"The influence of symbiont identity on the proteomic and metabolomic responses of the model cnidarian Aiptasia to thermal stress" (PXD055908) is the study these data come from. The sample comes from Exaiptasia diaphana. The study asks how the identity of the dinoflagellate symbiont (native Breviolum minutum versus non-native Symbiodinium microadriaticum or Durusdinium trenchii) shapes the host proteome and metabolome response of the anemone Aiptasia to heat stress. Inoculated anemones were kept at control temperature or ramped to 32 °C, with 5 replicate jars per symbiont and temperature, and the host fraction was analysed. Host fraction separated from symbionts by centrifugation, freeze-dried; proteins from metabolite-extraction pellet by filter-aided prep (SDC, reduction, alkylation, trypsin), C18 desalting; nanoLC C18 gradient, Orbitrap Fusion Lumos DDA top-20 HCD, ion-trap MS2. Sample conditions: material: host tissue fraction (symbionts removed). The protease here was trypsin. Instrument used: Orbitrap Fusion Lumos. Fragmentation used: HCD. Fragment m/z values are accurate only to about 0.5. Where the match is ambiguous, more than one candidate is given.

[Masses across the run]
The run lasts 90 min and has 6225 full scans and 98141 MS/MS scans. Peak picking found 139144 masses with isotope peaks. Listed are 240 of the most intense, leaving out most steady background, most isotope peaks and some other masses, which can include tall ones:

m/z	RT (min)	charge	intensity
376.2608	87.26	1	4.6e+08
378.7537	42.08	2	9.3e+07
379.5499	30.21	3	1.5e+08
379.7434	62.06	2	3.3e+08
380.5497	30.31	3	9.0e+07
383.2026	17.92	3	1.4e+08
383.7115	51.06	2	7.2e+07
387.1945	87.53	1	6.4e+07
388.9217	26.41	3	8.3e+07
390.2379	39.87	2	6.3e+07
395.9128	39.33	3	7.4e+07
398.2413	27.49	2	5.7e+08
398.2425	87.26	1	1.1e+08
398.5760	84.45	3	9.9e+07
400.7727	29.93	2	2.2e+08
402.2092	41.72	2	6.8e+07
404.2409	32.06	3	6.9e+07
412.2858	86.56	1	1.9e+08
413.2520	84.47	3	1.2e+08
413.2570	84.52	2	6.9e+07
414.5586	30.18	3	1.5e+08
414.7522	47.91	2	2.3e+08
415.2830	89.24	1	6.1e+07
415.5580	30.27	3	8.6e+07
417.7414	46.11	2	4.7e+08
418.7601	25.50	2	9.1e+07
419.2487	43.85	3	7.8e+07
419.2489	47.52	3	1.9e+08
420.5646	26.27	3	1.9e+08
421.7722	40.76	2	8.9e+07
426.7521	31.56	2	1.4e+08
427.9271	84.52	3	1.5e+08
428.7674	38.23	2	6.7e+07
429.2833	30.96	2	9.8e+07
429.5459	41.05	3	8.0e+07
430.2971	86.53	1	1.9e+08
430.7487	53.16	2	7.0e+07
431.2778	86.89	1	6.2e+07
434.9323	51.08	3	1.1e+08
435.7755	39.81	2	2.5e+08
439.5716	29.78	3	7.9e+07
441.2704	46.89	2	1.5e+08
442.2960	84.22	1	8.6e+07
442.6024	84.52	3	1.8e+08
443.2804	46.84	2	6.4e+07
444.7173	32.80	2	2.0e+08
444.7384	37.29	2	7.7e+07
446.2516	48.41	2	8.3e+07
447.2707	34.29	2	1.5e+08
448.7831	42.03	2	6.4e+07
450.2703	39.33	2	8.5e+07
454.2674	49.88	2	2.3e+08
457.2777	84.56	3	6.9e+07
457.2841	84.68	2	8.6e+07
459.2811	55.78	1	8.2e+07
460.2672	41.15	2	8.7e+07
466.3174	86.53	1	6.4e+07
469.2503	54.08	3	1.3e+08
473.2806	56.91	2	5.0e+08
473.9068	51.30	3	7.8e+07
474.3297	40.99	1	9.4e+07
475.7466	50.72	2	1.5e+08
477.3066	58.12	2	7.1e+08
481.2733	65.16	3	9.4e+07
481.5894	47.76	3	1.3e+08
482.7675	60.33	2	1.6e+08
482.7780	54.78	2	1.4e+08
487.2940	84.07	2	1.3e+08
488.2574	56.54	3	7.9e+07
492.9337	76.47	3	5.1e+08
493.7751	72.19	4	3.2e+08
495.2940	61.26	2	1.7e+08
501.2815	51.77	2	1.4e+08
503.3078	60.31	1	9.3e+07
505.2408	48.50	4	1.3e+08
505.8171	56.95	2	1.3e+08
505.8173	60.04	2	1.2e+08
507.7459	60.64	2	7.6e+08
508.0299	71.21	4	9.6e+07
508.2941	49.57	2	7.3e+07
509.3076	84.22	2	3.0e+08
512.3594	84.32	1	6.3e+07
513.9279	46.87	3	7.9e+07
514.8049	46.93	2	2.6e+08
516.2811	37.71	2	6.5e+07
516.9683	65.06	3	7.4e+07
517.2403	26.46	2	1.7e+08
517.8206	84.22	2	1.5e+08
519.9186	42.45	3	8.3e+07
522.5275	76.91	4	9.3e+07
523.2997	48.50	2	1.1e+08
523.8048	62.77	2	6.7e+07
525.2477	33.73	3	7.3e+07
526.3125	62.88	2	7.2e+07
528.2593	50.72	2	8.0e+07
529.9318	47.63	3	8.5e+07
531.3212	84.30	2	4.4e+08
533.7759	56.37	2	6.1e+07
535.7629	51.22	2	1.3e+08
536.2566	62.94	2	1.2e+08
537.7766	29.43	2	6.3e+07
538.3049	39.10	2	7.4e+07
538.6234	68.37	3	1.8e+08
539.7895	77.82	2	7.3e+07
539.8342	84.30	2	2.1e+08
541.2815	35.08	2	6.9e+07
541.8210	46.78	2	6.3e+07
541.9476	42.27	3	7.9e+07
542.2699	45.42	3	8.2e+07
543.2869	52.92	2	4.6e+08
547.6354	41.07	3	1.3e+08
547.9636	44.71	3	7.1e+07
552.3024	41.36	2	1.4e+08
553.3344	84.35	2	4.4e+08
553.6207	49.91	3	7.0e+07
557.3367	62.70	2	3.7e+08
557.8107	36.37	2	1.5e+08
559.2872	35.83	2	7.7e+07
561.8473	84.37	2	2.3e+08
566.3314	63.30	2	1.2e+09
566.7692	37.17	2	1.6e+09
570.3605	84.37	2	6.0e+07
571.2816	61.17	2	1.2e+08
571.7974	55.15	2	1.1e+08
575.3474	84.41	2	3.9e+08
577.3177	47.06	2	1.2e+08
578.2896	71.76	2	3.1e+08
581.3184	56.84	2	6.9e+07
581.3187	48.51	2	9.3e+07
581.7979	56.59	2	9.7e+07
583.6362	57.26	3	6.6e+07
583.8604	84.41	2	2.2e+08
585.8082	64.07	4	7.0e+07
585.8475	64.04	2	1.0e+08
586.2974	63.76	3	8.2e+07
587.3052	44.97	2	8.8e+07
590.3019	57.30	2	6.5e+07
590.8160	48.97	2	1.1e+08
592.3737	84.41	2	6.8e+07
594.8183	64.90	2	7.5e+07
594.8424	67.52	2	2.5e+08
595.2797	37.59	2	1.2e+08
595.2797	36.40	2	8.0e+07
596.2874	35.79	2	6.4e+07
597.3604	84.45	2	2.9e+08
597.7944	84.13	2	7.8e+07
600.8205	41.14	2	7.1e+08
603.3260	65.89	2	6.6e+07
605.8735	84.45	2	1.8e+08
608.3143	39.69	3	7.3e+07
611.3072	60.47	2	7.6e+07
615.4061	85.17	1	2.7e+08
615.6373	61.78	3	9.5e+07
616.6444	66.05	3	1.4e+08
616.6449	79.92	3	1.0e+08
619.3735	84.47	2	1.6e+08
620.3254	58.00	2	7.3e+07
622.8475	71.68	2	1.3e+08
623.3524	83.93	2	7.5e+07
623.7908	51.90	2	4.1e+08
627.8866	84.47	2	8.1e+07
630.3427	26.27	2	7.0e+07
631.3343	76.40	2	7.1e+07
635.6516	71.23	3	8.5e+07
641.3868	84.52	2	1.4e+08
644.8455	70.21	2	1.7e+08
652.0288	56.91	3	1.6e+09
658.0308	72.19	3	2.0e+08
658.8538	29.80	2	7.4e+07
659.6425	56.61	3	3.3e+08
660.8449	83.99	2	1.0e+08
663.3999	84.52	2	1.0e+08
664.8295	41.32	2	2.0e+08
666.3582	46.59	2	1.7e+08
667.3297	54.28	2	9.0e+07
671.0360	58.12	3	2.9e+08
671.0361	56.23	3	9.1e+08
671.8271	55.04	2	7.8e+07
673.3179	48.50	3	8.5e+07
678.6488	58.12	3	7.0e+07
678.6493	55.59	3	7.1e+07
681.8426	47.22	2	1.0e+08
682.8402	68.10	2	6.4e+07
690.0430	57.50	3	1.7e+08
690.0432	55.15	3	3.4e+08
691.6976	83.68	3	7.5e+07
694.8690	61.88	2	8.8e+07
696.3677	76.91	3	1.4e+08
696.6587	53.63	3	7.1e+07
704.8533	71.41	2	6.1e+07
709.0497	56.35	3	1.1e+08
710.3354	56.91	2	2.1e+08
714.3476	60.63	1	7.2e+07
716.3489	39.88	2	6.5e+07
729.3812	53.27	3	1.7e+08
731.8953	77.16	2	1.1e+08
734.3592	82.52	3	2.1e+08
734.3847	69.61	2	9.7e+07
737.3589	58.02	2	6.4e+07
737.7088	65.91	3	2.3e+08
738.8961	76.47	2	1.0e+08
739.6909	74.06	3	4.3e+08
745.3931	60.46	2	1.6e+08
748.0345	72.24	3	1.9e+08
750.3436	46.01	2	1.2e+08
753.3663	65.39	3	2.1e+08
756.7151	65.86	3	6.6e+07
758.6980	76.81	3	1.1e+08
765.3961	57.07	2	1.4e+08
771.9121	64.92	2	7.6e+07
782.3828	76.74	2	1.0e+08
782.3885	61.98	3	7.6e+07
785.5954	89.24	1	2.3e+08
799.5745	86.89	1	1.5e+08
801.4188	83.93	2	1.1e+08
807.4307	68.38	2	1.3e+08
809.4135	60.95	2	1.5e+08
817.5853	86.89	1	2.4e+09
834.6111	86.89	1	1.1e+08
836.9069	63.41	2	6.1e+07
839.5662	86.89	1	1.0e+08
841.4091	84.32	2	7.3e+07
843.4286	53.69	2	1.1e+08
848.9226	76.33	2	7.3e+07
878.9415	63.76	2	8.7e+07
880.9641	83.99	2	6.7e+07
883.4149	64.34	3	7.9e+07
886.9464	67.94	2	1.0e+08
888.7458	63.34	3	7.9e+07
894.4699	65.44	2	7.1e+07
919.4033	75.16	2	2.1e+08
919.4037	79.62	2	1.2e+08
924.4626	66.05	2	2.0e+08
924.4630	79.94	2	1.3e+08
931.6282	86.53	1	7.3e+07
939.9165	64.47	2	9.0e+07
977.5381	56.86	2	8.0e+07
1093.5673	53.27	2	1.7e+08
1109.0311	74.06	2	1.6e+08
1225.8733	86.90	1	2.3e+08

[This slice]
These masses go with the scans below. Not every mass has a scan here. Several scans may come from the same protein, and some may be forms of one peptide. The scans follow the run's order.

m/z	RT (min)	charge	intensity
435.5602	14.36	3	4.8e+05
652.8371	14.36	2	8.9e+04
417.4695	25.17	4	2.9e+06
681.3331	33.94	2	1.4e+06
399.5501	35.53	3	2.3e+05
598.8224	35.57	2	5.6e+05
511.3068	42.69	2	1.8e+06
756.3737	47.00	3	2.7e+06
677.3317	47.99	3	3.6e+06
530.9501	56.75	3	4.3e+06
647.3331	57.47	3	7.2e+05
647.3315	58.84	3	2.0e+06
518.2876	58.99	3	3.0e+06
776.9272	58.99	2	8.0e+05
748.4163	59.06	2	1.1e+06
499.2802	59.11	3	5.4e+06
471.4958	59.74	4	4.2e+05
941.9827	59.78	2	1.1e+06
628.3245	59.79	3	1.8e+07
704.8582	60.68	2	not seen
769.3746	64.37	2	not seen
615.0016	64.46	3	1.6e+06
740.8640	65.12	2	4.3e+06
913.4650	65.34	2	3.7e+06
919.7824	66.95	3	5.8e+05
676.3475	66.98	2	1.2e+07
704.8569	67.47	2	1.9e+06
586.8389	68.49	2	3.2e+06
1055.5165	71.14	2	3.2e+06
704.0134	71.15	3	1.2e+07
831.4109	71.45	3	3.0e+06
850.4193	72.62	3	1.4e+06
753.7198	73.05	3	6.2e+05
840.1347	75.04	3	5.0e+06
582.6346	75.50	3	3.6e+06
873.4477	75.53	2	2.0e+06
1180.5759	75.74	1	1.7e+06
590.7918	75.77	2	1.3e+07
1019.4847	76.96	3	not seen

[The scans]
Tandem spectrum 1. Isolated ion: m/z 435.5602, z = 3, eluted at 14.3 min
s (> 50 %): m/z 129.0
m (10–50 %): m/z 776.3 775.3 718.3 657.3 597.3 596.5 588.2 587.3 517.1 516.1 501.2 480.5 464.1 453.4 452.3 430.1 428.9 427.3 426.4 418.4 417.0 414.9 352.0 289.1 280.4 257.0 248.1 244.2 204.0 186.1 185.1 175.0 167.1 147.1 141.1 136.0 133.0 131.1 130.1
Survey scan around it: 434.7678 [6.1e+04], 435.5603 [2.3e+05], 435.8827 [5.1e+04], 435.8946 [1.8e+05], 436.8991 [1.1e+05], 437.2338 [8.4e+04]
Suggested sequence: IC(+57.02)AGKGPGTSGATK (prob. 99%)
From: Uncharacterized protein (A0A913XLW4)
Peak assignments: [(129.0, "y1-18"), (147.1, "y1"), (248.1, "y2"), (452.3, "y10^2+"), (516.1, "y12^2+"), (587.3, "b6 or y13-18^2+"), (596.5, "y13^2+"), (718.3, "y8"), (775.3, "y9"), (776.3, "y9 iso1")]

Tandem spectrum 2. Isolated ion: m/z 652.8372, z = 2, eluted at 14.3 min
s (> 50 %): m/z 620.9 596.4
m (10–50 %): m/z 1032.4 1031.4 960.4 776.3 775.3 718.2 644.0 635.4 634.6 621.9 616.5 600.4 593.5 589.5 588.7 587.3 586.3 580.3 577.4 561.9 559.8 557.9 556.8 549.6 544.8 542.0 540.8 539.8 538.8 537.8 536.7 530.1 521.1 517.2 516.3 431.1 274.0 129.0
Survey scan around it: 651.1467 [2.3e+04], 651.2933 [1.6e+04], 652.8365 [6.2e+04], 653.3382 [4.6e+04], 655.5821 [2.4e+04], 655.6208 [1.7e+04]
The same neutral mass as scan 1, at another charge and at about the same time. Shared peaks include that scan's y8, y9, y12^2+ and y13^2+.
Suggested sequence: IC(+57.02)AGKGPGTSGATK (prob. 90%)
From: Uncharacterized protein (A0A913XLW4)
Peak assignments: [(129.0, "y1-18"), (274.0, "b2"), (516.3, "y12^2+"), (530.1, "b5"), (587.3, "b6"), (596.4, "y13^2+"), (620.9, "y7"), (621.9, "y7 iso1"), (644.0, "precursor-18^2+"), (718.2, "y8"), (775.3, "y9"), (776.3, "y9 iso1"), (960.4, "y11"), (1031.4, "y12"), (1032.4, "y12 iso1")]

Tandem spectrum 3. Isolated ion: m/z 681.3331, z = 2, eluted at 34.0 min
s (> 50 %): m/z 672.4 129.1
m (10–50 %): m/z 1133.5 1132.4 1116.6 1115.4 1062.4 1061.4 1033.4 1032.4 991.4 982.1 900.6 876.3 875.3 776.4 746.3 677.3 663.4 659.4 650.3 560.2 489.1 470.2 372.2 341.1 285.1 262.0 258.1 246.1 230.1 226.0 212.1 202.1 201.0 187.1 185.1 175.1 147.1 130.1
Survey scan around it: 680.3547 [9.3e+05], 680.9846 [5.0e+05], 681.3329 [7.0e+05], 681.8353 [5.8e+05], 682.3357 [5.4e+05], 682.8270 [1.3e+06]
Suggested sequence: QTAGEESVANLDK (prob. 99%)
From: Succinate dehydrogenase [ubiquinone] flavoprotein subunit, mitochondrial (A0A913WVK5)
Peak assignments: [(129.1, "y1-18"), (147.1, "y1"), (212.1, "b2-18"), (230.1, "b2"), (262.0, "y2"), (341.1, "b4-17"), (470.2, "b5-17"), (489.1, "y4"), (560.2, "y5"), (659.4, "y6"), (672.4, "precursor-18^2+"), (746.3, "y7"), (875.3, "y8"), (876.3, "y8 iso1"), (1061.4, "y10"), (1115.4, "y11-17"), (1132.4, "y11"), (1133.5, "y11 iso1")]

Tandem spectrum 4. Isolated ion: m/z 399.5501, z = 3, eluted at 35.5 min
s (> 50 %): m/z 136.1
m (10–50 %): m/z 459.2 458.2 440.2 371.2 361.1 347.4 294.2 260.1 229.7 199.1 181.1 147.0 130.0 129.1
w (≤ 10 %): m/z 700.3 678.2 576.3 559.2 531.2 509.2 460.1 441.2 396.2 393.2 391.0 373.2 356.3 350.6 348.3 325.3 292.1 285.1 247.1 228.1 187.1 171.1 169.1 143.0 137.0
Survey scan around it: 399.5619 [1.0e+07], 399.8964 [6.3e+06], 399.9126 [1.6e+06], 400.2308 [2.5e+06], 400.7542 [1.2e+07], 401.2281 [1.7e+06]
Suggested sequence: YQVQGYPTIK (prob. 99%)
From: protein disulfide-isomerase (A0A913WX66)
Peak assignments: [(129.1, "y1-18"), (136.1, "immonium Y"), (147.0, "y1"), (181.1, "y3^2+"), (229.7, "y4^2+"), (260.1, "y2"), (292.1, "b2"), (361.1, "y3"), (373.2, "b3-18"), (391.0, "b3"), (440.2, "y4-18"), (458.2, "y4"), (459.2, "y4 iso1"), (576.3, "b5"), (678.2, "y6")]

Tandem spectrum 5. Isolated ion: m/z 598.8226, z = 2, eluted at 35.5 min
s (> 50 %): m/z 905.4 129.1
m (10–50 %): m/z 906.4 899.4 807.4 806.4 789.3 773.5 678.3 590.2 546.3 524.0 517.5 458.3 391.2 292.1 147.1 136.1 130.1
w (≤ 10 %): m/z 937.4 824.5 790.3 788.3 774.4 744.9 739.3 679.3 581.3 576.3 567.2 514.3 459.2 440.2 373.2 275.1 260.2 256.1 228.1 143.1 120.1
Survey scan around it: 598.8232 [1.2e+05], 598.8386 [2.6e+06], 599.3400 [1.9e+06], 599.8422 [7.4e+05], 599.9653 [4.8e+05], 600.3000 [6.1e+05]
The same neutral mass as scan 4, at another charge and at about the same time. Shared peaks include scan 4's b2, b3, b5, y1, y2, y4 and y6.
Suggested sequence: YQVQGYPTIK (prob. 99%)
From: protein disulfide-isomerase (A0A913WX66)
Peak assignments: [(129.1, "y1-18"), (147.1, "y1"), (260.2, "y2"), (275.1, "b2-17"), (292.1, "b2"), (373.2, "b3-18"), (391.2, "b3"), (440.2, "y4-18"), (458.3, "y4"), (459.2, "y4 iso1"), (517.5, "y9^2+"), (576.3, "b5"), (678.3, "y6"), (679.3, "y6 iso1"), (739.3, "b6"), (788.3, "y7-18"), (789.3, "y7-17"), (790.3, "y7-17 iso1"), (806.4, "y7"), (807.4, "y7 iso1"), (905.4, "y8"), (906.4, "y8 iso1"), (937.4, "b8")]

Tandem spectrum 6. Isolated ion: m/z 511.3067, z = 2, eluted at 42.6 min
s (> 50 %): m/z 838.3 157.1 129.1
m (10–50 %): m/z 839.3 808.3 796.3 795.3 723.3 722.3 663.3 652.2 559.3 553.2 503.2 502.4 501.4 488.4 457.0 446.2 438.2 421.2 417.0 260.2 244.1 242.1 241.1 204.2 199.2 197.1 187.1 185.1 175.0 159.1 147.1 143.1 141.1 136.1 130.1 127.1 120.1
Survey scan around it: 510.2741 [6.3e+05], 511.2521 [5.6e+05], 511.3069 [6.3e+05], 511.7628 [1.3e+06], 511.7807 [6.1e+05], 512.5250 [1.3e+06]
Suggested sequence: (+57.02)-NKYLSVLK (prob. 65%); else NK(+57.02)YLSVLK (prob. 10%)
Positional isomers that this scan does not fully resolve.
From: protein disulfide-isomerase (A0A913WX66), if the peptide is right
Peak assignments (top candidate): [(129.1, "y1-18"), (136.1, "immonium Y"), (147.1, "y1"), (260.2, "y2"), (438.2, "b7^2+"), (446.2, "y4"), (502.4, "precursor-18^2+"), (559.3, "y5"), (663.3, "b5"), (722.3, "y6"), (723.3, "y6 iso1")]

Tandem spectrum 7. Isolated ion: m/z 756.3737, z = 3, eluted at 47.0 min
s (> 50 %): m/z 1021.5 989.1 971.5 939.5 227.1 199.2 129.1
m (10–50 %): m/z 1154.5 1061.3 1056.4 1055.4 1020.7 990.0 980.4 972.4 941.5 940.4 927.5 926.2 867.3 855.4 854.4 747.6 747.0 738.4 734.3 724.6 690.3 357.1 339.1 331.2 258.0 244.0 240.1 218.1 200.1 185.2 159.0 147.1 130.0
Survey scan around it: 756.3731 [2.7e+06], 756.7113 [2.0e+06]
Suggested sequence: LLVSM(+15.99)C(+57.02)QANRDESTTVDIAK (prob. 90%)
From: Annexin (A0A913XIL6)
Peak assignments: [(129.1, "y1-18"), (147.1, "y1"), (199.2, "a2"), (218.1, "y2"), (227.1, "b2"), (331.2, "y3"), (854.4, "y15^2+"), (971.5, "y17^2+"), (1020.7, "y18^2+")]

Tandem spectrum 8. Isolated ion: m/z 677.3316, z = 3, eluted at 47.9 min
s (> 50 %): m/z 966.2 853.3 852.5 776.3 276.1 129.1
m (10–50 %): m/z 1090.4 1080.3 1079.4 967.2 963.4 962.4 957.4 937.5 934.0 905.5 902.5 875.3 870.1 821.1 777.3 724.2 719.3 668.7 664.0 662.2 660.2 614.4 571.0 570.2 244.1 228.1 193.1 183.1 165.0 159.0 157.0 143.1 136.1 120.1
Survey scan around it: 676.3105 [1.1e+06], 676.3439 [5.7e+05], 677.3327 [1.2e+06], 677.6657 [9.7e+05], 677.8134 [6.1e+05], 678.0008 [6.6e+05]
Suggested sequence: VGAVDM(+15.99)DVHQSVGGPYNIR (prob. 99%)
From: protein disulfide-isomerase (A0A913WX66)
Peak assignments: [(129.1, "a2"), (136.1, "immonium Y"), (157.0, "b2"), (228.1, "b3"), (614.4, "y11^2+"), (662.2, "y5"), (664.0, "y12^2+"), (719.3, "y6"), (724.2, "b15-18^2+"), (776.3, "y7"), (777.3, "y7 iso1"), (852.5, "y15^2+"), (875.3, "y8"), (937.5, "y17^2+"), (957.4, "y18-17^2+ or y18-18^2+"), (962.4, "y9"), (963.4, "y9 iso1"), (966.2, "y18^2+"), (1090.4, "y10")]

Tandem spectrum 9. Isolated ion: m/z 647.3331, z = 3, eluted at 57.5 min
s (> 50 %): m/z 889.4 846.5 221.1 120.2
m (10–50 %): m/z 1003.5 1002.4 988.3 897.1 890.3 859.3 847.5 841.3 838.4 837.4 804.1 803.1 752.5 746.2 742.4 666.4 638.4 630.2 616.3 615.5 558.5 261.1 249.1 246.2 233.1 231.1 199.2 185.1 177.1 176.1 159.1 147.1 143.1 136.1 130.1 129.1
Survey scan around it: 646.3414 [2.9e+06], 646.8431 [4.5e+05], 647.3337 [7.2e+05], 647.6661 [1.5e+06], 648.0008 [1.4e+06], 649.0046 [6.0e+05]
Suggested sequence: FTSTD(+57.02)TDIIFNRPEVK (prob. 85%)
From: Uncharacterized protein (A0A913XLW4)
Peak assignments: [(120.2, "immonium F"), (147.1, "y1"), (221.1, "a2"), (231.1, "b2-18"), (246.2, "y2"), (249.1, "b2"), (558.5, "y9^2+"), (616.3, "y10^2+"), (666.4, "y11^2+"), (742.4, "y6"), (752.5, "y12^2+"), (803.1, "y13^2+"), (837.4, "y14-18^2+"), (846.5, "y14^2+"), (889.4, "y7"), (890.3, "y7 iso1"), (897.1, "y15^2+"), (1002.4, "y8"), (1003.5, "y8 iso1")]

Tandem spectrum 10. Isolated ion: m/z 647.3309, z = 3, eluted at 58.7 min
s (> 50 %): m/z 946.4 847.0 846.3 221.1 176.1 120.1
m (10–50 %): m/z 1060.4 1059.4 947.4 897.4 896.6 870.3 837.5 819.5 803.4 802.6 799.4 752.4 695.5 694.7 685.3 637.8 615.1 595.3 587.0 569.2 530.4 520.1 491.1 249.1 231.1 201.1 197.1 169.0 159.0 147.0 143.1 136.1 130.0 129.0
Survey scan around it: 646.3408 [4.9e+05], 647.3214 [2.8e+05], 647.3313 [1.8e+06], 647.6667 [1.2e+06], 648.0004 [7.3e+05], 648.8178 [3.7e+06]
Same precursor as scan 9. A modification may sit on another residue here, which would move the fragments between the two sites. Recurring here: that scan's b2, y1, y12^2+, y13^2+ and y14^2+.
Suggested sequence: FTSTDTDIIFNRPE(+57.02)VK (prob. 70%)
From: Uncharacterized protein (A0A913XLW4), if the peptide is right
Peak assignments: [(120.1, "immonium F"), (129.0, "y1-18"), (147.0, "y1"), (221.1, "a2"), (231.1, "b2-18"), (249.1, "b2"), (530.4, "y8^2+"), (587.0, "y9^2+"), (685.3, "y5"), (694.7, "y11^2+"), (752.4, "y12^2+"), (799.4, "y6"), (803.4, "y13^2+"), (837.5, "y14-18^2+"), (846.3, "y14^2+"), (897.4, "b15^2+ or y15^2+"), (946.4, "y7"), (947.4, "y7 iso1"), (1059.4, "y8"), (1060.4, "y8 iso1")]

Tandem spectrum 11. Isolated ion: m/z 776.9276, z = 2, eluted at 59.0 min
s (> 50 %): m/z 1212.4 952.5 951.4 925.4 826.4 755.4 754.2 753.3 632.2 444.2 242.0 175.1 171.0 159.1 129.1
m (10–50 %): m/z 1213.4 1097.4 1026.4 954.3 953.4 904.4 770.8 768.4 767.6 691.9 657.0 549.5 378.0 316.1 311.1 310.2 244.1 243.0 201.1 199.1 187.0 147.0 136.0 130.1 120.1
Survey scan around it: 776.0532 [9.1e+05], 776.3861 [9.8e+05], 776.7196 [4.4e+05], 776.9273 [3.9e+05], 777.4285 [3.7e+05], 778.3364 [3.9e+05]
Suggested sequence: LGAVDATVH(+57.02)TVLGSR (prob. 90%)
From: protein disulfide-isomerase (A0A913WX66)
Peak assignments: [(171.0, "b2"), (175.1, "y1"), (242.0, "b3"), (549.5, "y10^2+"), (632.2, "y6"), (691.9, "y13^2+"), (767.6, "precursor-18^2+"), (826.4, "y7"), (925.4, "y8"), (1026.4, "y9"), (1097.4, "y10"), (1212.4, "y11"), (1213.4, "y11 iso1")]

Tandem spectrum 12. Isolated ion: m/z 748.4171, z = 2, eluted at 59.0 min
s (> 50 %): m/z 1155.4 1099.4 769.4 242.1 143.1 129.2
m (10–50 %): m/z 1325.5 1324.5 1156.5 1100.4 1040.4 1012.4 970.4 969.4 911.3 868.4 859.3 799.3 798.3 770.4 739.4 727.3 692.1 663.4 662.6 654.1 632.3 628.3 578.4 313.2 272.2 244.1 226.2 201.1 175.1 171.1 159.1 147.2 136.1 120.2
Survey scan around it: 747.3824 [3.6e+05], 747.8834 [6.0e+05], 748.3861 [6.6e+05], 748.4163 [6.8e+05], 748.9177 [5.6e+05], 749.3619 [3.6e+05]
Compared with scan 11, this peptide measures about 57.02 Da lighter. The peaks in common include that scan's b2, b3, y1 and y6. Moved by the same mass: scan 11's y7 to 769.4, y8 to 868.4, y9 to 969.4, y10 to 1040.4, y11 to 1155.4.
Suggested sequence: LGAVDATVHTVLGSR (prob. 99%)
From: protein disulfide-isomerase (A0A913WX66)
Peak assignments: [(143.1, "a2"), (171.1, "b2"), (175.1, "y1"), (242.1, "b3"), (313.2, "a4"), (578.4, "y11^2+"), (628.3, "b7"), (632.3, "y6"), (663.4, "y13^2+"), (692.1, "y14^2+"), (727.3, "b8"), (739.4, "precursor-18^2+"), (769.4, "y7"), (770.4, "y7 iso1"), (868.4, "y8"), (969.4, "y9"), (970.4, "y9 iso1"), (1040.4, "y10"), (1155.4, "y11"), (1156.5, "y11 iso1")]

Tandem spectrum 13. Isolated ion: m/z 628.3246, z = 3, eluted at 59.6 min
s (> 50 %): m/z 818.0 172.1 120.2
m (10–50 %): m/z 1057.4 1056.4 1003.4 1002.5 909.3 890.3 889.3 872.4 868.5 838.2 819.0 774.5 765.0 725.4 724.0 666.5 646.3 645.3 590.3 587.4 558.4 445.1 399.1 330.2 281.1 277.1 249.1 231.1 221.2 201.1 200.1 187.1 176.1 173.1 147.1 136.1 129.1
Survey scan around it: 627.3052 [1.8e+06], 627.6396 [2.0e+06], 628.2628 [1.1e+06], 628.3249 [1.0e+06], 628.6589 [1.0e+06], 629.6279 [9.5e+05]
Against scan 9, the neutral mass is about 57.03 Da lighter. The peaks in common include that scan's b2, y1, y7, y8, y9^2+ and y11^2+. Moved by the same mass, divided by the ion's charge: scan 9's y12^2+ to 724.0, y13^2+ to 774.5, y14^2+ to 818.0, y15^2+ to 868.5.
Suggested sequence: FTSTDTDIIFNRPEVK (prob. 99%)
From: Uncharacterized protein (A0A913XLW4)
Peak assignments: [(120.2, "immonium F"), (129.1, "y1-18"), (147.1, "y1"), (221.2, "a2"), (231.1, "b2-18"), (249.1, "b2"), (558.4, "y9^2+"), (666.5, "y11^2+"), (724.0, "y12^2+"), (725.4, "y6-17"), (774.5, "y13^2+"), (818.0, "y14^2+"), (868.5, "y15^2+"), (872.4, "y7-17"), (889.3, "y7"), (890.3, "y7 iso1"), (1002.5, "y8"), (1003.4, "y8 iso1")]

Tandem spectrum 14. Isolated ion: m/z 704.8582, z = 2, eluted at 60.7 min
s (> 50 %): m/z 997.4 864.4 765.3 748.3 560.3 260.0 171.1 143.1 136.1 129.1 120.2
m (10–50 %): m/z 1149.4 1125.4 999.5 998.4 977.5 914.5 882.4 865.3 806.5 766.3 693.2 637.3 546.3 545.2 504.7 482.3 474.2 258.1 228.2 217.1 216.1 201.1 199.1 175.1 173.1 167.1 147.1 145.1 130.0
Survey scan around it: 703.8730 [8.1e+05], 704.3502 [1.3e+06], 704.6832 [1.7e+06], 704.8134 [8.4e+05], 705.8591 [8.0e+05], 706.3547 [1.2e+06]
Suggested sequence: TASD(+57.02)IVQYALDR (prob. 90%)
From: protein disulfide-isomerase (A0A913WX66)
Peak assignments: [(136.1, "immonium Y"), (145.1, "a2"), (173.1, "b2"), (175.1, "y1"), (260.0, "b3"), (474.2, "y4"), (545.2, "b5"), (637.3, "y5"), (765.3, "y6"), (766.3, "y6 iso1"), (864.4, "y7"), (865.3, "y7 iso1"), (977.5, "y8"), (1149.4, "y9")]

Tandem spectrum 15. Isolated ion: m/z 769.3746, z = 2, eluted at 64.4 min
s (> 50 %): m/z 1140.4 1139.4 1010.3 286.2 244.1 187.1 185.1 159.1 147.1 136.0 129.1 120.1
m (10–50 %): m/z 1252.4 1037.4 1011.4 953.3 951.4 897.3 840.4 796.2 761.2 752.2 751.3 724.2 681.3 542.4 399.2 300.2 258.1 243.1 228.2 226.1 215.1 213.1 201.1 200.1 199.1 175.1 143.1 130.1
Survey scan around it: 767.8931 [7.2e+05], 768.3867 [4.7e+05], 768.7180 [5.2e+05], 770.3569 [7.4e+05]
Suggested sequence: DAVIELTDSNFE(+57.02)K (prob. 45%); else DAVIELTD(+57.02)SNFEK (prob. 10%)
Positional isomers that this scan does not fully resolve.
From: protein disulfide-isomerase (A0A913WX66), if the peptide is right
Peak assignments (top candidate): [(120.1, "immonium F"), (129.1, "y1-18"), (147.1, "y1"), (159.1, "a2"), (187.1, "b2"), (258.1, "a3"), (286.2, "b3"), (399.2, "b4"), (681.3, "y5"), (796.2, "y6"), (897.3, "y7"), (1010.3, "y8"), (1011.4, "y8 iso1"), (1139.4, "y9"), (1140.4, "y9 iso1"), (1252.4, "y10")]

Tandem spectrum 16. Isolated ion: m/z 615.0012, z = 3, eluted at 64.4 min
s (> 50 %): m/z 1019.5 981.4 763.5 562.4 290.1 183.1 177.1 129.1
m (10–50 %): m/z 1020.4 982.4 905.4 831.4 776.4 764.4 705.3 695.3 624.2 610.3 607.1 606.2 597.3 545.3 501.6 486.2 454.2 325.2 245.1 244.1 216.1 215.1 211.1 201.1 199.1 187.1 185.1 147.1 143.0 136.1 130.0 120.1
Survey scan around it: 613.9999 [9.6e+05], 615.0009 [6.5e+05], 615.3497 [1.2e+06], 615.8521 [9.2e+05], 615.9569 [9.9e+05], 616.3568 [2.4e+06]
Suggested sequence: (+57.02)-FIAEESKPGEVLPELK (prob. 35%)
From: Succinate dehydrogenase [ubiquinone] flavoprotein subunit, mitochondrial (A0A913WVK5), if the peptide is right
Peak assignments: [(120.1, "immonium F"), (129.1, "y1-18"), (147.1, "y1"), (177.1, "a1"), (290.1, "a2"), (486.2, "y4"), (763.5, "y14^2+"), (981.4, "y9"), (982.4, "y9 iso1")]

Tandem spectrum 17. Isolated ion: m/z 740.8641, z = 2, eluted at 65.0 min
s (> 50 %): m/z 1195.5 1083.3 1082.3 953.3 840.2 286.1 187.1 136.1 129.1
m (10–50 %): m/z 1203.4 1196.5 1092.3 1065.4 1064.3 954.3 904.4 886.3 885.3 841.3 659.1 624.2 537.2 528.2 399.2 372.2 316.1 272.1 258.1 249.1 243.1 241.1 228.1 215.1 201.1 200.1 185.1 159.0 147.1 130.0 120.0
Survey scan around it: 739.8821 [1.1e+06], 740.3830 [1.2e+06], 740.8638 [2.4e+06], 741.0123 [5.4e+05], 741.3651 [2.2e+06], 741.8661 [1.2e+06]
Suggested sequence: DAVIELTDSNFEK (prob. 99%)
From: protein disulfide-isomerase (A0A913WX66)
Peak assignments: [(120.0, "immonium F"), (129.1, "y1-18"), (147.1, "y1"), (159.0, "a2"), (187.1, "b2"), (258.1, "a3 or y2-18"), (286.1, "b3"), (399.2, "b4"), (528.2, "b5"), (537.2, "y4"), (624.2, "y5"), (840.2, "y7"), (841.3, "y7 iso1"), (953.3, "y8"), (954.3, "y8 iso1"), (1064.3, "y9-18"), (1065.4, "y9-18 iso1"), (1082.3, "y9"), (1083.3, "y9 iso1"), (1195.5, "y10"), (1196.5, "y10 iso1")]

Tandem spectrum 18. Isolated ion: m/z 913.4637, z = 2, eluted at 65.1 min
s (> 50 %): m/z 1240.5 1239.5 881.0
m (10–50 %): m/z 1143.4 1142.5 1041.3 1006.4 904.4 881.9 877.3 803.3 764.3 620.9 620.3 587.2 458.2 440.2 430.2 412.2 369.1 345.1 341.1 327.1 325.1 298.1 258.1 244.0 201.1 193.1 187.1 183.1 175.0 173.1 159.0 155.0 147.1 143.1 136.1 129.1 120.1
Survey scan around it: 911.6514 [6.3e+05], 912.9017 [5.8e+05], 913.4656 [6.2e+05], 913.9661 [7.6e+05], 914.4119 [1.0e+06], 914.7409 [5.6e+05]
Suggested sequence: AADSIEPPEIQQAIESK (prob. 99%)
From: protein disulfide-isomerase (A0A913WX66)
Peak assignments: [(129.1, "y1-18"), (143.1, "b2"), (147.1, "y1"), (258.1, "b3"), (327.1, "b4-18"), (345.1, "b4"), (430.2, "a5"), (440.2, "b5-18"), (458.2, "b5"), (587.2, "b6"), (620.3, "y11^2+"), (803.3, "y7"), (904.4, "precursor-18^2+"), (1142.5, "y10"), (1143.4, "y10 iso1"), (1239.5, "y11"), (1240.5, "y11 iso1")]

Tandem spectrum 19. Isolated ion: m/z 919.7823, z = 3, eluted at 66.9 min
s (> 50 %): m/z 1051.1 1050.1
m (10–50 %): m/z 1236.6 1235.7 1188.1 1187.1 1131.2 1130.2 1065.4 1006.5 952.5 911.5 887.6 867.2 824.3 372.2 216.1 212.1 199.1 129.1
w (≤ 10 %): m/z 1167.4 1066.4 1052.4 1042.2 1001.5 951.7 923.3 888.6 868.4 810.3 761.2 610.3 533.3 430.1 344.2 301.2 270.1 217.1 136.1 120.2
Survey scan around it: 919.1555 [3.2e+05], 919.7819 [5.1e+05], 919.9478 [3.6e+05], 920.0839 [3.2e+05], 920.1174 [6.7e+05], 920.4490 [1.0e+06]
Suggested sequence: DTAPNC(+57.02)PVELRPDLNPTSGIQSYGR (prob. 90%)
From: Uncharacterized protein (A0A913WQ40)
Peak assignments: [(136.1, "immonium Y"), (199.1, "b2-18"), (270.1, "b3-18"), (533.3, "y10^2+"), (610.3, "y5"), (824.3, "y22^3+"), (867.2, "y8"), (868.4, "y8 iso1"), (887.6, "y16^2+"), (1001.5, "y18^2+"), (1050.1, "y19^2+"), (1065.4, "y10"), (1066.4, "y10 iso1"), (1130.2, "y20^2+"), (1187.1, "y21^2+"), (1235.7, "y22^2+ or b11-18")]

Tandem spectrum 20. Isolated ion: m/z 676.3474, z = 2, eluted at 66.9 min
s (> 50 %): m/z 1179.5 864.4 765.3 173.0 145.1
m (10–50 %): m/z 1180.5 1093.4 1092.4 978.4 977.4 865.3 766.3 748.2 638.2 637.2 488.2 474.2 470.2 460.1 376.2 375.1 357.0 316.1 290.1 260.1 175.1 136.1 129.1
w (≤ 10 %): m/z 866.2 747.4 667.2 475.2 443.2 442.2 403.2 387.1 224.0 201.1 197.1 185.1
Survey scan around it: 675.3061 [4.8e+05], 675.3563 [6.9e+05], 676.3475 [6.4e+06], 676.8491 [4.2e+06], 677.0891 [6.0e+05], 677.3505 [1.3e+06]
Compared with scan 14, the neutral mass is about 57.02 Da lighter. Recurring here: scan 14's b2, b3, y1, y4, y5, y6, y7 and y8. Shifted by that mass: that scan's b5 to 488.2, y9 to 1092.4.
Suggested sequence: TASDIVQYALDR (prob. 99%)
From: protein disulfide-isomerase (A0A913WX66)
Peak assignments: [(136.1, "immonium Y"), (145.1, "a2"), (173.0, "b2"), (175.1, "y1"), (260.1, "b3"), (290.1, "y2"), (357.0, "b4-18"), (375.1, "b4"), (376.2, "b4 iso1"), (403.2, "y3"), (460.1, "a5"), (470.2, "b5-18"), (474.2, "y4"), (475.2, "y4 iso1"), (488.2, "b5"), (637.2, "y5"), (638.2, "y5 iso1"), (667.2, "precursor-18^2+"), (747.4, "y6-18"), (748.2, "y6-17"), (765.3, "y6"), (766.3, "y6 iso1"), (864.4, "y7"), (865.3, "y7 iso1"), (977.4, "y8"), (978.4, "y8 iso1"), (1092.4, "y9"), (1093.4, "y9 iso1"), (1179.5, "y10"), (1180.5, "y10 iso1")]

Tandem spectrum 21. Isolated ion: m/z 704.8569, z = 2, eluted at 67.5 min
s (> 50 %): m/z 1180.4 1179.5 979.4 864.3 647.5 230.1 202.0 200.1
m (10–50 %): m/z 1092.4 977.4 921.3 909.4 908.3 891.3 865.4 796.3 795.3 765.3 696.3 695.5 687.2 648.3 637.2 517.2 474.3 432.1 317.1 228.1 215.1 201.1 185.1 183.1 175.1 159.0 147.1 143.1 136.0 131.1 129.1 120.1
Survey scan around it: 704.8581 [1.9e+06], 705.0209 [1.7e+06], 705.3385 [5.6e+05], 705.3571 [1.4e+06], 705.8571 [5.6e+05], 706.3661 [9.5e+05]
The same precursor as scan 14, but 7 min later. A modification may sit on another residue here, which would move the fragments between the two sites. Recurring here: scan 14's y1, y4, y5, y6, y7 and y8.
Suggested sequence: (+57.02)-TASDIVQYALDR (prob. 85%)
From: protein disulfide-isomerase (A0A913WX66)
Peak assignments: [(131.1, "a1"), (136.0, "immonium Y"), (159.0, "b1"), (175.1, "y1"), (202.0, "a2"), (230.1, "b2"), (317.1, "b3"), (432.1, "b4"), (474.3, "y4"), (517.2, "a5"), (637.2, "y5"), (765.3, "y6"), (864.3, "y7"), (865.4, "y7 iso1"), (977.4, "y8"), (1092.4, "y9"), (1179.5, "y10"), (1180.4, "y10 iso1")]

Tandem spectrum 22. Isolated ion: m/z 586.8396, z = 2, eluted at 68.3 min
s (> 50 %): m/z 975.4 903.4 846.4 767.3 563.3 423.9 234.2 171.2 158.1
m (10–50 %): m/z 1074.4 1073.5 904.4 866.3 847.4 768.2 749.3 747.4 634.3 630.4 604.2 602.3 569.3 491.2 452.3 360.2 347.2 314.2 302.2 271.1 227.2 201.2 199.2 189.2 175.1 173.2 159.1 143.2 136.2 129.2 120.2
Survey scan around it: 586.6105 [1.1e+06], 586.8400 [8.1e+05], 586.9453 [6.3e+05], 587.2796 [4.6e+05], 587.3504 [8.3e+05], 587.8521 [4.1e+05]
Suggested sequence: VGLGPFLENVK (prob. 99%)
From: DUF885 domain-containing protein (A0A913Y5F9)
Peak assignments: [(360.2, "y3"), (423.9, "y7^2+"), (452.3, "y8^2+"), (602.3, "y5"), (749.3, "y6"), (846.4, "y7"), (847.4, "y7 iso1"), (903.4, "y8"), (904.4, "y8 iso1"), (1073.5, "y10"), (1074.4, "y10 iso1")]

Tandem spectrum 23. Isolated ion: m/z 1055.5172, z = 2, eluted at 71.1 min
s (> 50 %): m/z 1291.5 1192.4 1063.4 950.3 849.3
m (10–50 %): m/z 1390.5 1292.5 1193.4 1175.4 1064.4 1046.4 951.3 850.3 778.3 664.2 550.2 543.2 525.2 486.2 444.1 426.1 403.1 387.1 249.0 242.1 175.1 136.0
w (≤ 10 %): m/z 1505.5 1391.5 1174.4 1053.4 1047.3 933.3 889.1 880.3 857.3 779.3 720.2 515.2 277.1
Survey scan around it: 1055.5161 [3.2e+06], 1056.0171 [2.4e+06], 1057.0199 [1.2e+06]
Suggested sequence: LYGPSSDVVELTANNFNNR (prob. 99%)
From: protein disulfide-isomerase (A0A913WX66)
Peak assignments: [(136.0, "immonium Y"), (175.1, "y1"), (249.0, "a2"), (277.1, "b2"), (403.1, "y3 or a4"), (550.2, "y4"), (664.2, "y5"), (720.2, "b7"), (778.3, "y6"), (779.3, "y6 iso1"), (849.3, "y7"), (850.3, "y7 iso1"), (889.1, "y16^2+"), (933.3, "y8-17"), (950.3, "y8"), (951.3, "y8 iso1"), (1063.4, "y9"), (1064.4, "y9 iso1"), (1174.4, "y10-18"), (1175.4, "y10-17"), (1192.4, "y10"), (1193.4, "y10 iso1"), (1291.5, "y11"), (1292.5, "y11 iso1"), (1390.5, "y12"), (1391.5, "y12 iso1"), (1505.5, "y13")]

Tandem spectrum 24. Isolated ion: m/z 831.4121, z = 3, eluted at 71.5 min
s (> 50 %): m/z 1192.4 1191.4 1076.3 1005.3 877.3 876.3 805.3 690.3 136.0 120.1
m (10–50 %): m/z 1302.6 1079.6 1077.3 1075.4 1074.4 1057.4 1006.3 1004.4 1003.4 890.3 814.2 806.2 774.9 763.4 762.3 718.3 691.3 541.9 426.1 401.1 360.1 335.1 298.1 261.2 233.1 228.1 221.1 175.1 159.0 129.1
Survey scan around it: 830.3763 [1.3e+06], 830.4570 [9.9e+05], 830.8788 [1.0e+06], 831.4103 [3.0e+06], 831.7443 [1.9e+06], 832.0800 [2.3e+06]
Suggested sequence: YGNPTVKPISPFDAEADC(+57.02)ELLR (prob. 99%)
From: Annexin (A0A913XIL6)
Peak assignments: [(120.1, "immonium F"), (136.0, "immonium Y"), (175.1, "y1"), (221.1, "b2"), (335.1, "b3"), (401.1, "y3"), (690.3, "y5"), (691.3, "y5 iso1"), (718.3, "y12^2+"), (762.3, "y13^2+"), (805.3, "y6"), (806.2, "y6 iso1"), (876.3, "y7"), (877.3, "y7 iso1"), (1005.3, "y8"), (1006.3, "y8 iso1"), (1057.4, "b10"), (1076.3, "y9"), (1077.3, "y9 iso1"), (1079.6, "y19^2+"), (1191.4, "y10")]

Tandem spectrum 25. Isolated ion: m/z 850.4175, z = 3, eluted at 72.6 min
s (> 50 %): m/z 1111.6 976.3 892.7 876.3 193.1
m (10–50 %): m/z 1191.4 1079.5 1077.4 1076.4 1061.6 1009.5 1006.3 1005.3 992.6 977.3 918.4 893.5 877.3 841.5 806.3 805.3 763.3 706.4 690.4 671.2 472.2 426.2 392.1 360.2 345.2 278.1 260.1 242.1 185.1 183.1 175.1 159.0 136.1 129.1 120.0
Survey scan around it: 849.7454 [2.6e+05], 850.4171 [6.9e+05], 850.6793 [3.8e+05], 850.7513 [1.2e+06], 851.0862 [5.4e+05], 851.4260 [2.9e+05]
Suggested sequence: (+57.02)-YGNPTVKPISPFDAEADC(+57.02)ELLR (prob. 40%)
From: Annexin (A0A913XIL6), if the peptide is right
Peak assignments: [(120.0, "immonium F"), (136.1, "immonium Y"), (175.1, "y1"), (193.1, "a1"), (260.1, "b2-18"), (278.1, "b2"), (345.2, "b6^2+"), (392.1, "b3"), (472.2, "b4-17"), (671.2, "b6-18"), (690.4, "y5"), (805.3, "y6"), (806.3, "y6 iso1"), (876.3, "y7"), (877.3, "y7 iso1"), (1005.3, "y8"), (1006.3, "y8 iso1"), (1076.4, "y9"), (1077.4, "y9 iso1"), (1079.5, "y19^2+"), (1191.4, "y10")]

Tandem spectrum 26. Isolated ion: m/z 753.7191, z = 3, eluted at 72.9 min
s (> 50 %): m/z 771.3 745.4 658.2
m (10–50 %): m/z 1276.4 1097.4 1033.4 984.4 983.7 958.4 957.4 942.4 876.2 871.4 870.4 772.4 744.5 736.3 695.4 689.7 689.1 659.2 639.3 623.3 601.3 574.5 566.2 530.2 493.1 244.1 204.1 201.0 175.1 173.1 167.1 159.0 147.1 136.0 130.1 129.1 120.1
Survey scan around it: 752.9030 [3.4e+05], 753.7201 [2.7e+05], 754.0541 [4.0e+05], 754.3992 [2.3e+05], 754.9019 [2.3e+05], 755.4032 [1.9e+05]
Suggested sequence: EYPVVDHSYDAIVIGAGGAGLR (prob. 90%)
From: Succinate dehydrogenase [ubiquinone] flavoprotein subunit, mitochondrial (A0A913WVK5)
Peak assignments: [(136.0, "immonium Y"), (147.1, "b2^2+"), (173.1, "y3^2+"), (175.1, "y1"), (530.2, "y6"), (601.3, "y7"), (658.2, "y8"), (659.2, "y8 iso1"), (695.4, "b12^2+"), (744.5, "b13^2+"), (771.3, "y9"), (772.4, "y9 iso1"), (870.4, "y10"), (984.4, "y20^2+"), (1276.4, "b11")]

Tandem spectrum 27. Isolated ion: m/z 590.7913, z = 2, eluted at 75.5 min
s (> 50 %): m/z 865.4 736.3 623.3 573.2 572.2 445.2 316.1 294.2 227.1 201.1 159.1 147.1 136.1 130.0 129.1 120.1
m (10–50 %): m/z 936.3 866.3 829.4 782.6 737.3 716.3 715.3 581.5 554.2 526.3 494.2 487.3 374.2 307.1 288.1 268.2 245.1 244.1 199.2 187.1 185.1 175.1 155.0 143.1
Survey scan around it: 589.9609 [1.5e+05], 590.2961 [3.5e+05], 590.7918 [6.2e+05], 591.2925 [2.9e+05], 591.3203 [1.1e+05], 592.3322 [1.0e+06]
Suggested sequence: (+42.01)-SDAELETVFK (prob. 99%)
From: Uncharacterized protein (A0A913XLW4)
Peak assignments: [(120.1, "immonium F"), (129.1, "y1-18"), (147.1, "y1"), (227.1, "b2-18"), (288.1, "a3"), (294.2, "y2"), (316.1, "b3"), (445.2, "b4"), (494.2, "y4"), (526.3, "y9^2+"), (581.5, "precursor-18^2+"), (623.3, "y5"), (736.3, "y6"), (737.3, "y6 iso1"), (865.4, "y7"), (866.3, "y7 iso1")]

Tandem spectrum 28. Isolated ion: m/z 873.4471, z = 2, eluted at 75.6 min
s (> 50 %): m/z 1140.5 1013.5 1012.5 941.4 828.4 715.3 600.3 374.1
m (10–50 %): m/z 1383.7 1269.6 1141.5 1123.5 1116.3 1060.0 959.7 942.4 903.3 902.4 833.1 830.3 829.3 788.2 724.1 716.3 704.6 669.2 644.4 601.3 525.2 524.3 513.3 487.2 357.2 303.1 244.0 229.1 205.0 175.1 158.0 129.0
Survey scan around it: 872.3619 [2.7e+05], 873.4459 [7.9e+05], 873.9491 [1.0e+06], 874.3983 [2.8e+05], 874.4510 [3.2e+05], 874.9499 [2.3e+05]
Suggested sequence: GM(+15.99)GTNEQALIDIIAQR (prob. 99%)
From: Annexin (A0A913XIL6)
Peak assignments: [(158.0, "y1-17"), (175.1, "y1"), (205.0, "b2"), (244.0, "b3-18"), (303.1, "y2"), (374.1, "y3"), (487.2, "y4"), (600.3, "y5"), (601.3, "y5 iso1"), (715.3, "y6"), (716.3, "y6 iso1"), (788.2, "b8-17"), (828.4, "y7"), (829.3, "y7 iso1"), (941.4, "y8"), (942.4, "y8 iso1"), (1012.5, "y9"), (1013.5, "y9 iso1"), (1123.5, "y10-17"), (1140.5, "y10"), (1141.5, "y10 iso1"), (1269.6, "y11"), (1383.7, "y12")]

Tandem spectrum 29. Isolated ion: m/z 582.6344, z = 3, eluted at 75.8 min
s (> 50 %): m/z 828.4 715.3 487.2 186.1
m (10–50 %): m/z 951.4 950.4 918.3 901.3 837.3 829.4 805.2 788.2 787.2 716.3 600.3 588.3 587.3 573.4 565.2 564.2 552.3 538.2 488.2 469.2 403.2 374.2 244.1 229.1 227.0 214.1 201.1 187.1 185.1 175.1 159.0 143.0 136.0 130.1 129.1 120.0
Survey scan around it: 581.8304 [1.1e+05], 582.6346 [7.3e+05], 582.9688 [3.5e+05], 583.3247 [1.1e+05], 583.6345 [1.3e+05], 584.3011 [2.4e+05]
The same neutral mass as scan 28, at another charge and at about the same time. Shared peaks include that scan's y1, y3, y4, y5, y6 and y7.
Suggested sequence: GM(+15.99)GTNEQALIDIIAQR (prob. 90%)
From: Annexin (A0A913XIL6)
Peak assignments: [(175.1, "y1"), (244.1, "y4^2+ or b3-18"), (374.2, "y3"), (403.2, "b8^2+"), (469.2, "y4-18"), (487.2, "y4"), (488.2, "y4 iso1"), (600.3, "y5"), (715.3, "y6"), (716.3, "y6 iso1"), (805.2, "b8"), (828.4, "y7"), (829.4, "y7 iso1"), (901.3, "b9-17"), (918.3, "b9")]

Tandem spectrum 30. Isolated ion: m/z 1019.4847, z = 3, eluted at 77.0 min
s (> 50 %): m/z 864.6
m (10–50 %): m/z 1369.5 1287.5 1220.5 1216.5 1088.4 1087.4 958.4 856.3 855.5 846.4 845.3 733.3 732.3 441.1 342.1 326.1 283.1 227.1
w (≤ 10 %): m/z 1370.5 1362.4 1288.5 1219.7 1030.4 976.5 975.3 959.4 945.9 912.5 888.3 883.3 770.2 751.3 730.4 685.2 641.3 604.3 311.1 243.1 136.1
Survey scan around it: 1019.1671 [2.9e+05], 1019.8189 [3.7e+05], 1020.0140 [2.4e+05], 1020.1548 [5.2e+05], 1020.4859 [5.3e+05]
Suggested sequence: SC(+57.02)RPTTANSLC(+57.02)NPIDPEIDDLYITYK (prob. 90%)
From: 26S proteasome regulatory subunit 6B (A0A913XEL6)
Peak assignments: [(136.1, "immonium Y"), (730.4, "b13^2+"), (888.3, "b8"), (958.4, "b9-17"), (959.4, "b9-17 iso1"), (975.3, "b9"), (1030.4, "y8"), (1088.4, "b10"), (1220.5, "a11"), (1362.4, "b12"), (1369.5, "y11"), (1370.5, "y11 iso1")]

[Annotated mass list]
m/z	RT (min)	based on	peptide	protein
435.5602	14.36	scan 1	IC(+57.02)AGKGPGTSGATK	Uncharacterized protein (A0A913XLW4)
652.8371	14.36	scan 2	IC(+57.02)AGKGPGTSGATK	Uncharacterized protein (A0A913XLW4)
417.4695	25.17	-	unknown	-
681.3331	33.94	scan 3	QTAGEESVANLDK	Succinate dehydrogenase [ubiquinone] flavoprotein subunit, mitochondrial (A0A913WVK5)
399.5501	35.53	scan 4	YQVQGYPTIK	protein disulfide-isomerase (A0A913WX66)
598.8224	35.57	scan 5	YQVQGYPTIK	protein disulfide-isomerase (A0A913WX66)
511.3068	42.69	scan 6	(+57.02)-NKYLSVLK (uncertain)	protein disulfide-isomerase (A0A913WX66), if the peptide is right
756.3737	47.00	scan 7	LLVSM(+15.99)C(+57.02)QANRDESTTVDIAK	Annexin (A0A913XIL6)
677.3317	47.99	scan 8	VGAVDM(+15.99)DVHQSVGGPYNIR	protein disulfide-isomerase (A0A913WX66)
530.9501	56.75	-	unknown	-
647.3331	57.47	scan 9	FTSTD(+57.02)TDIIFNRPEVK	Uncharacterized protein (A0A913XLW4)
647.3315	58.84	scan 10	FTSTDTDIIFNRPE(+57.02)VK (uncertain)	Uncharacterized protein (A0A913XLW4), if the peptide is right
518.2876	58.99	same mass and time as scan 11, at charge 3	LGAVDATVH(+57.02)TVLGSR	protein disulfide-isomerase (A0A913WX66)
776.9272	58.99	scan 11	LGAVDATVH(+57.02)TVLGSR	protein disulfide-isomerase (A0A913WX66)
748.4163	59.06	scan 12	LGAVDATVHTVLGSR	protein disulfide-isomerase (A0A913WX66)
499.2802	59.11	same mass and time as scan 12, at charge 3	LGAVDATVHTVLGSR	protein disulfide-isomerase (A0A913WX66)
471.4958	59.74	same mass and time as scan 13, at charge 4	FTSTDTDIIFNRPEVK	Uncharacterized protein (A0A913XLW4)
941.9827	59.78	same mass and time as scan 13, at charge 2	FTSTDTDIIFNRPEVK	Uncharacterized protein (A0A913XLW4)
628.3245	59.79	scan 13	FTSTDTDIIFNRPEVK	Uncharacterized protein (A0A913XLW4)
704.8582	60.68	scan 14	TASD(+57.02)IVQYALDR	protein disulfide-isomerase (A0A913WX66)
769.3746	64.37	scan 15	DAVIELTDSNFE(+57.02)K (only a guess)	protein disulfide-isomerase (A0A913WX66), if the peptide is right
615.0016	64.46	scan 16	(+57.02)-FIAEESKPGEVLPELK (only a guess)	Succinate dehydrogenase [ubiquinone] flavoprotein subunit, mitochondrial (A0A913WVK5), if the peptide is right
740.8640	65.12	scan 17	DAVIELTDSNFEK	protein disulfide-isomerase (A0A913WX66)
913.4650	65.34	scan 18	AADSIEPPEIQQAIESK	protein disulfide-isomerase (A0A913WX66)
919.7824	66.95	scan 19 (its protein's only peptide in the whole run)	DTAPNC(+57.02)PVELRPDLNPTSGIQSYGR	Uncharacterized protein (A0A913WQ40) (rests on one peptide)
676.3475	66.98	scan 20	TASDIVQYALDR	protein disulfide-isomerase (A0A913WX66)
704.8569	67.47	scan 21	(+57.02)-TASDIVQYALDR	protein disulfide-isomerase (A0A913WX66)
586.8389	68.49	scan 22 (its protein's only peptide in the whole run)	VGLGPFLENVK	DUF885 domain-containing protein (A0A913Y5F9) (rests on one peptide)
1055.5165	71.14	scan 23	LYGPSSDVVELTANNFNNR	protein disulfide-isomerase (A0A913WX66)
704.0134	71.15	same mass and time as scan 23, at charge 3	LYGPSSDVVELTANNFNNR	protein disulfide-isomerase (A0A913WX66)
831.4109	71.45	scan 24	YGNPTVKPISPFDAEADC(+57.02)ELLR	Annexin (A0A913XIL6)
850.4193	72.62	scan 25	(+57.02)-YGNPTVKPISPFDAEADC(+57.02)ELLR (only a guess)	Annexin (A0A913XIL6), if the peptide is right
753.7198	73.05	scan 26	EYPVVDHSYDAIVIGAGGAGLR	Succinate dehydrogenase [ubiquinone] flavoprotein subunit, mitochondrial (A0A913WVK5)
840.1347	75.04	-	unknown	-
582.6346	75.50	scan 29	GM(+15.99)GTNEQALIDIIAQR	Annexin (A0A913XIL6)
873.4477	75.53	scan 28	GM(+15.99)GTNEQALIDIIAQR	Annexin (A0A913XIL6)
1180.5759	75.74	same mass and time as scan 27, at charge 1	(+42.01)-SDAELETVFK	Uncharacterized protein (A0A913XLW4)
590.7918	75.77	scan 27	(+42.01)-SDAELETVFK	Uncharacterized protein (A0A913XLW4)
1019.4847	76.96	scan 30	SC(+57.02)RPTTANSLC(+57.02)NPIDPEIDDLYITYK	26S proteasome regulatory subunit 6B (A0A913XEL6)

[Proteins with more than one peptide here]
- Scans 1, 2, 9, 13 and 27: 3 peptides of Uncharacterized protein (A0A913XLW4). These scans cover residues 2-11, 46-61 and 98-111 of its 172 residues. Scan 10 may belong here too.
- Scans 3 and 26: 2 peptides of Succinate dehydrogenase [ubiquinone] flavoprotein subunit, mitochondrial (A0A913WVK5). These scans cover residues 54-75 and 486-498 of its 664 residues. Scan 16 may belong here too.
- Scans 4, 5, 8, 11, 12, 14, 17, 18, 20, 21 and 23: 7 peptides of protein disulfide-isomerase (A0A913WX66). These scans cover residues 19-37, 77-95, 158-170, 211-235 and 255-283 of its 440 residues. Scans 6 and 15 may belong here too.
- Scans 7, 24, 28 and 29: 3 peptides of Annexin (A0A913XIL6). These scans cover residues 221-242, 247-262 and 369-388 of its 536 residues. Scan 25 may belong here too.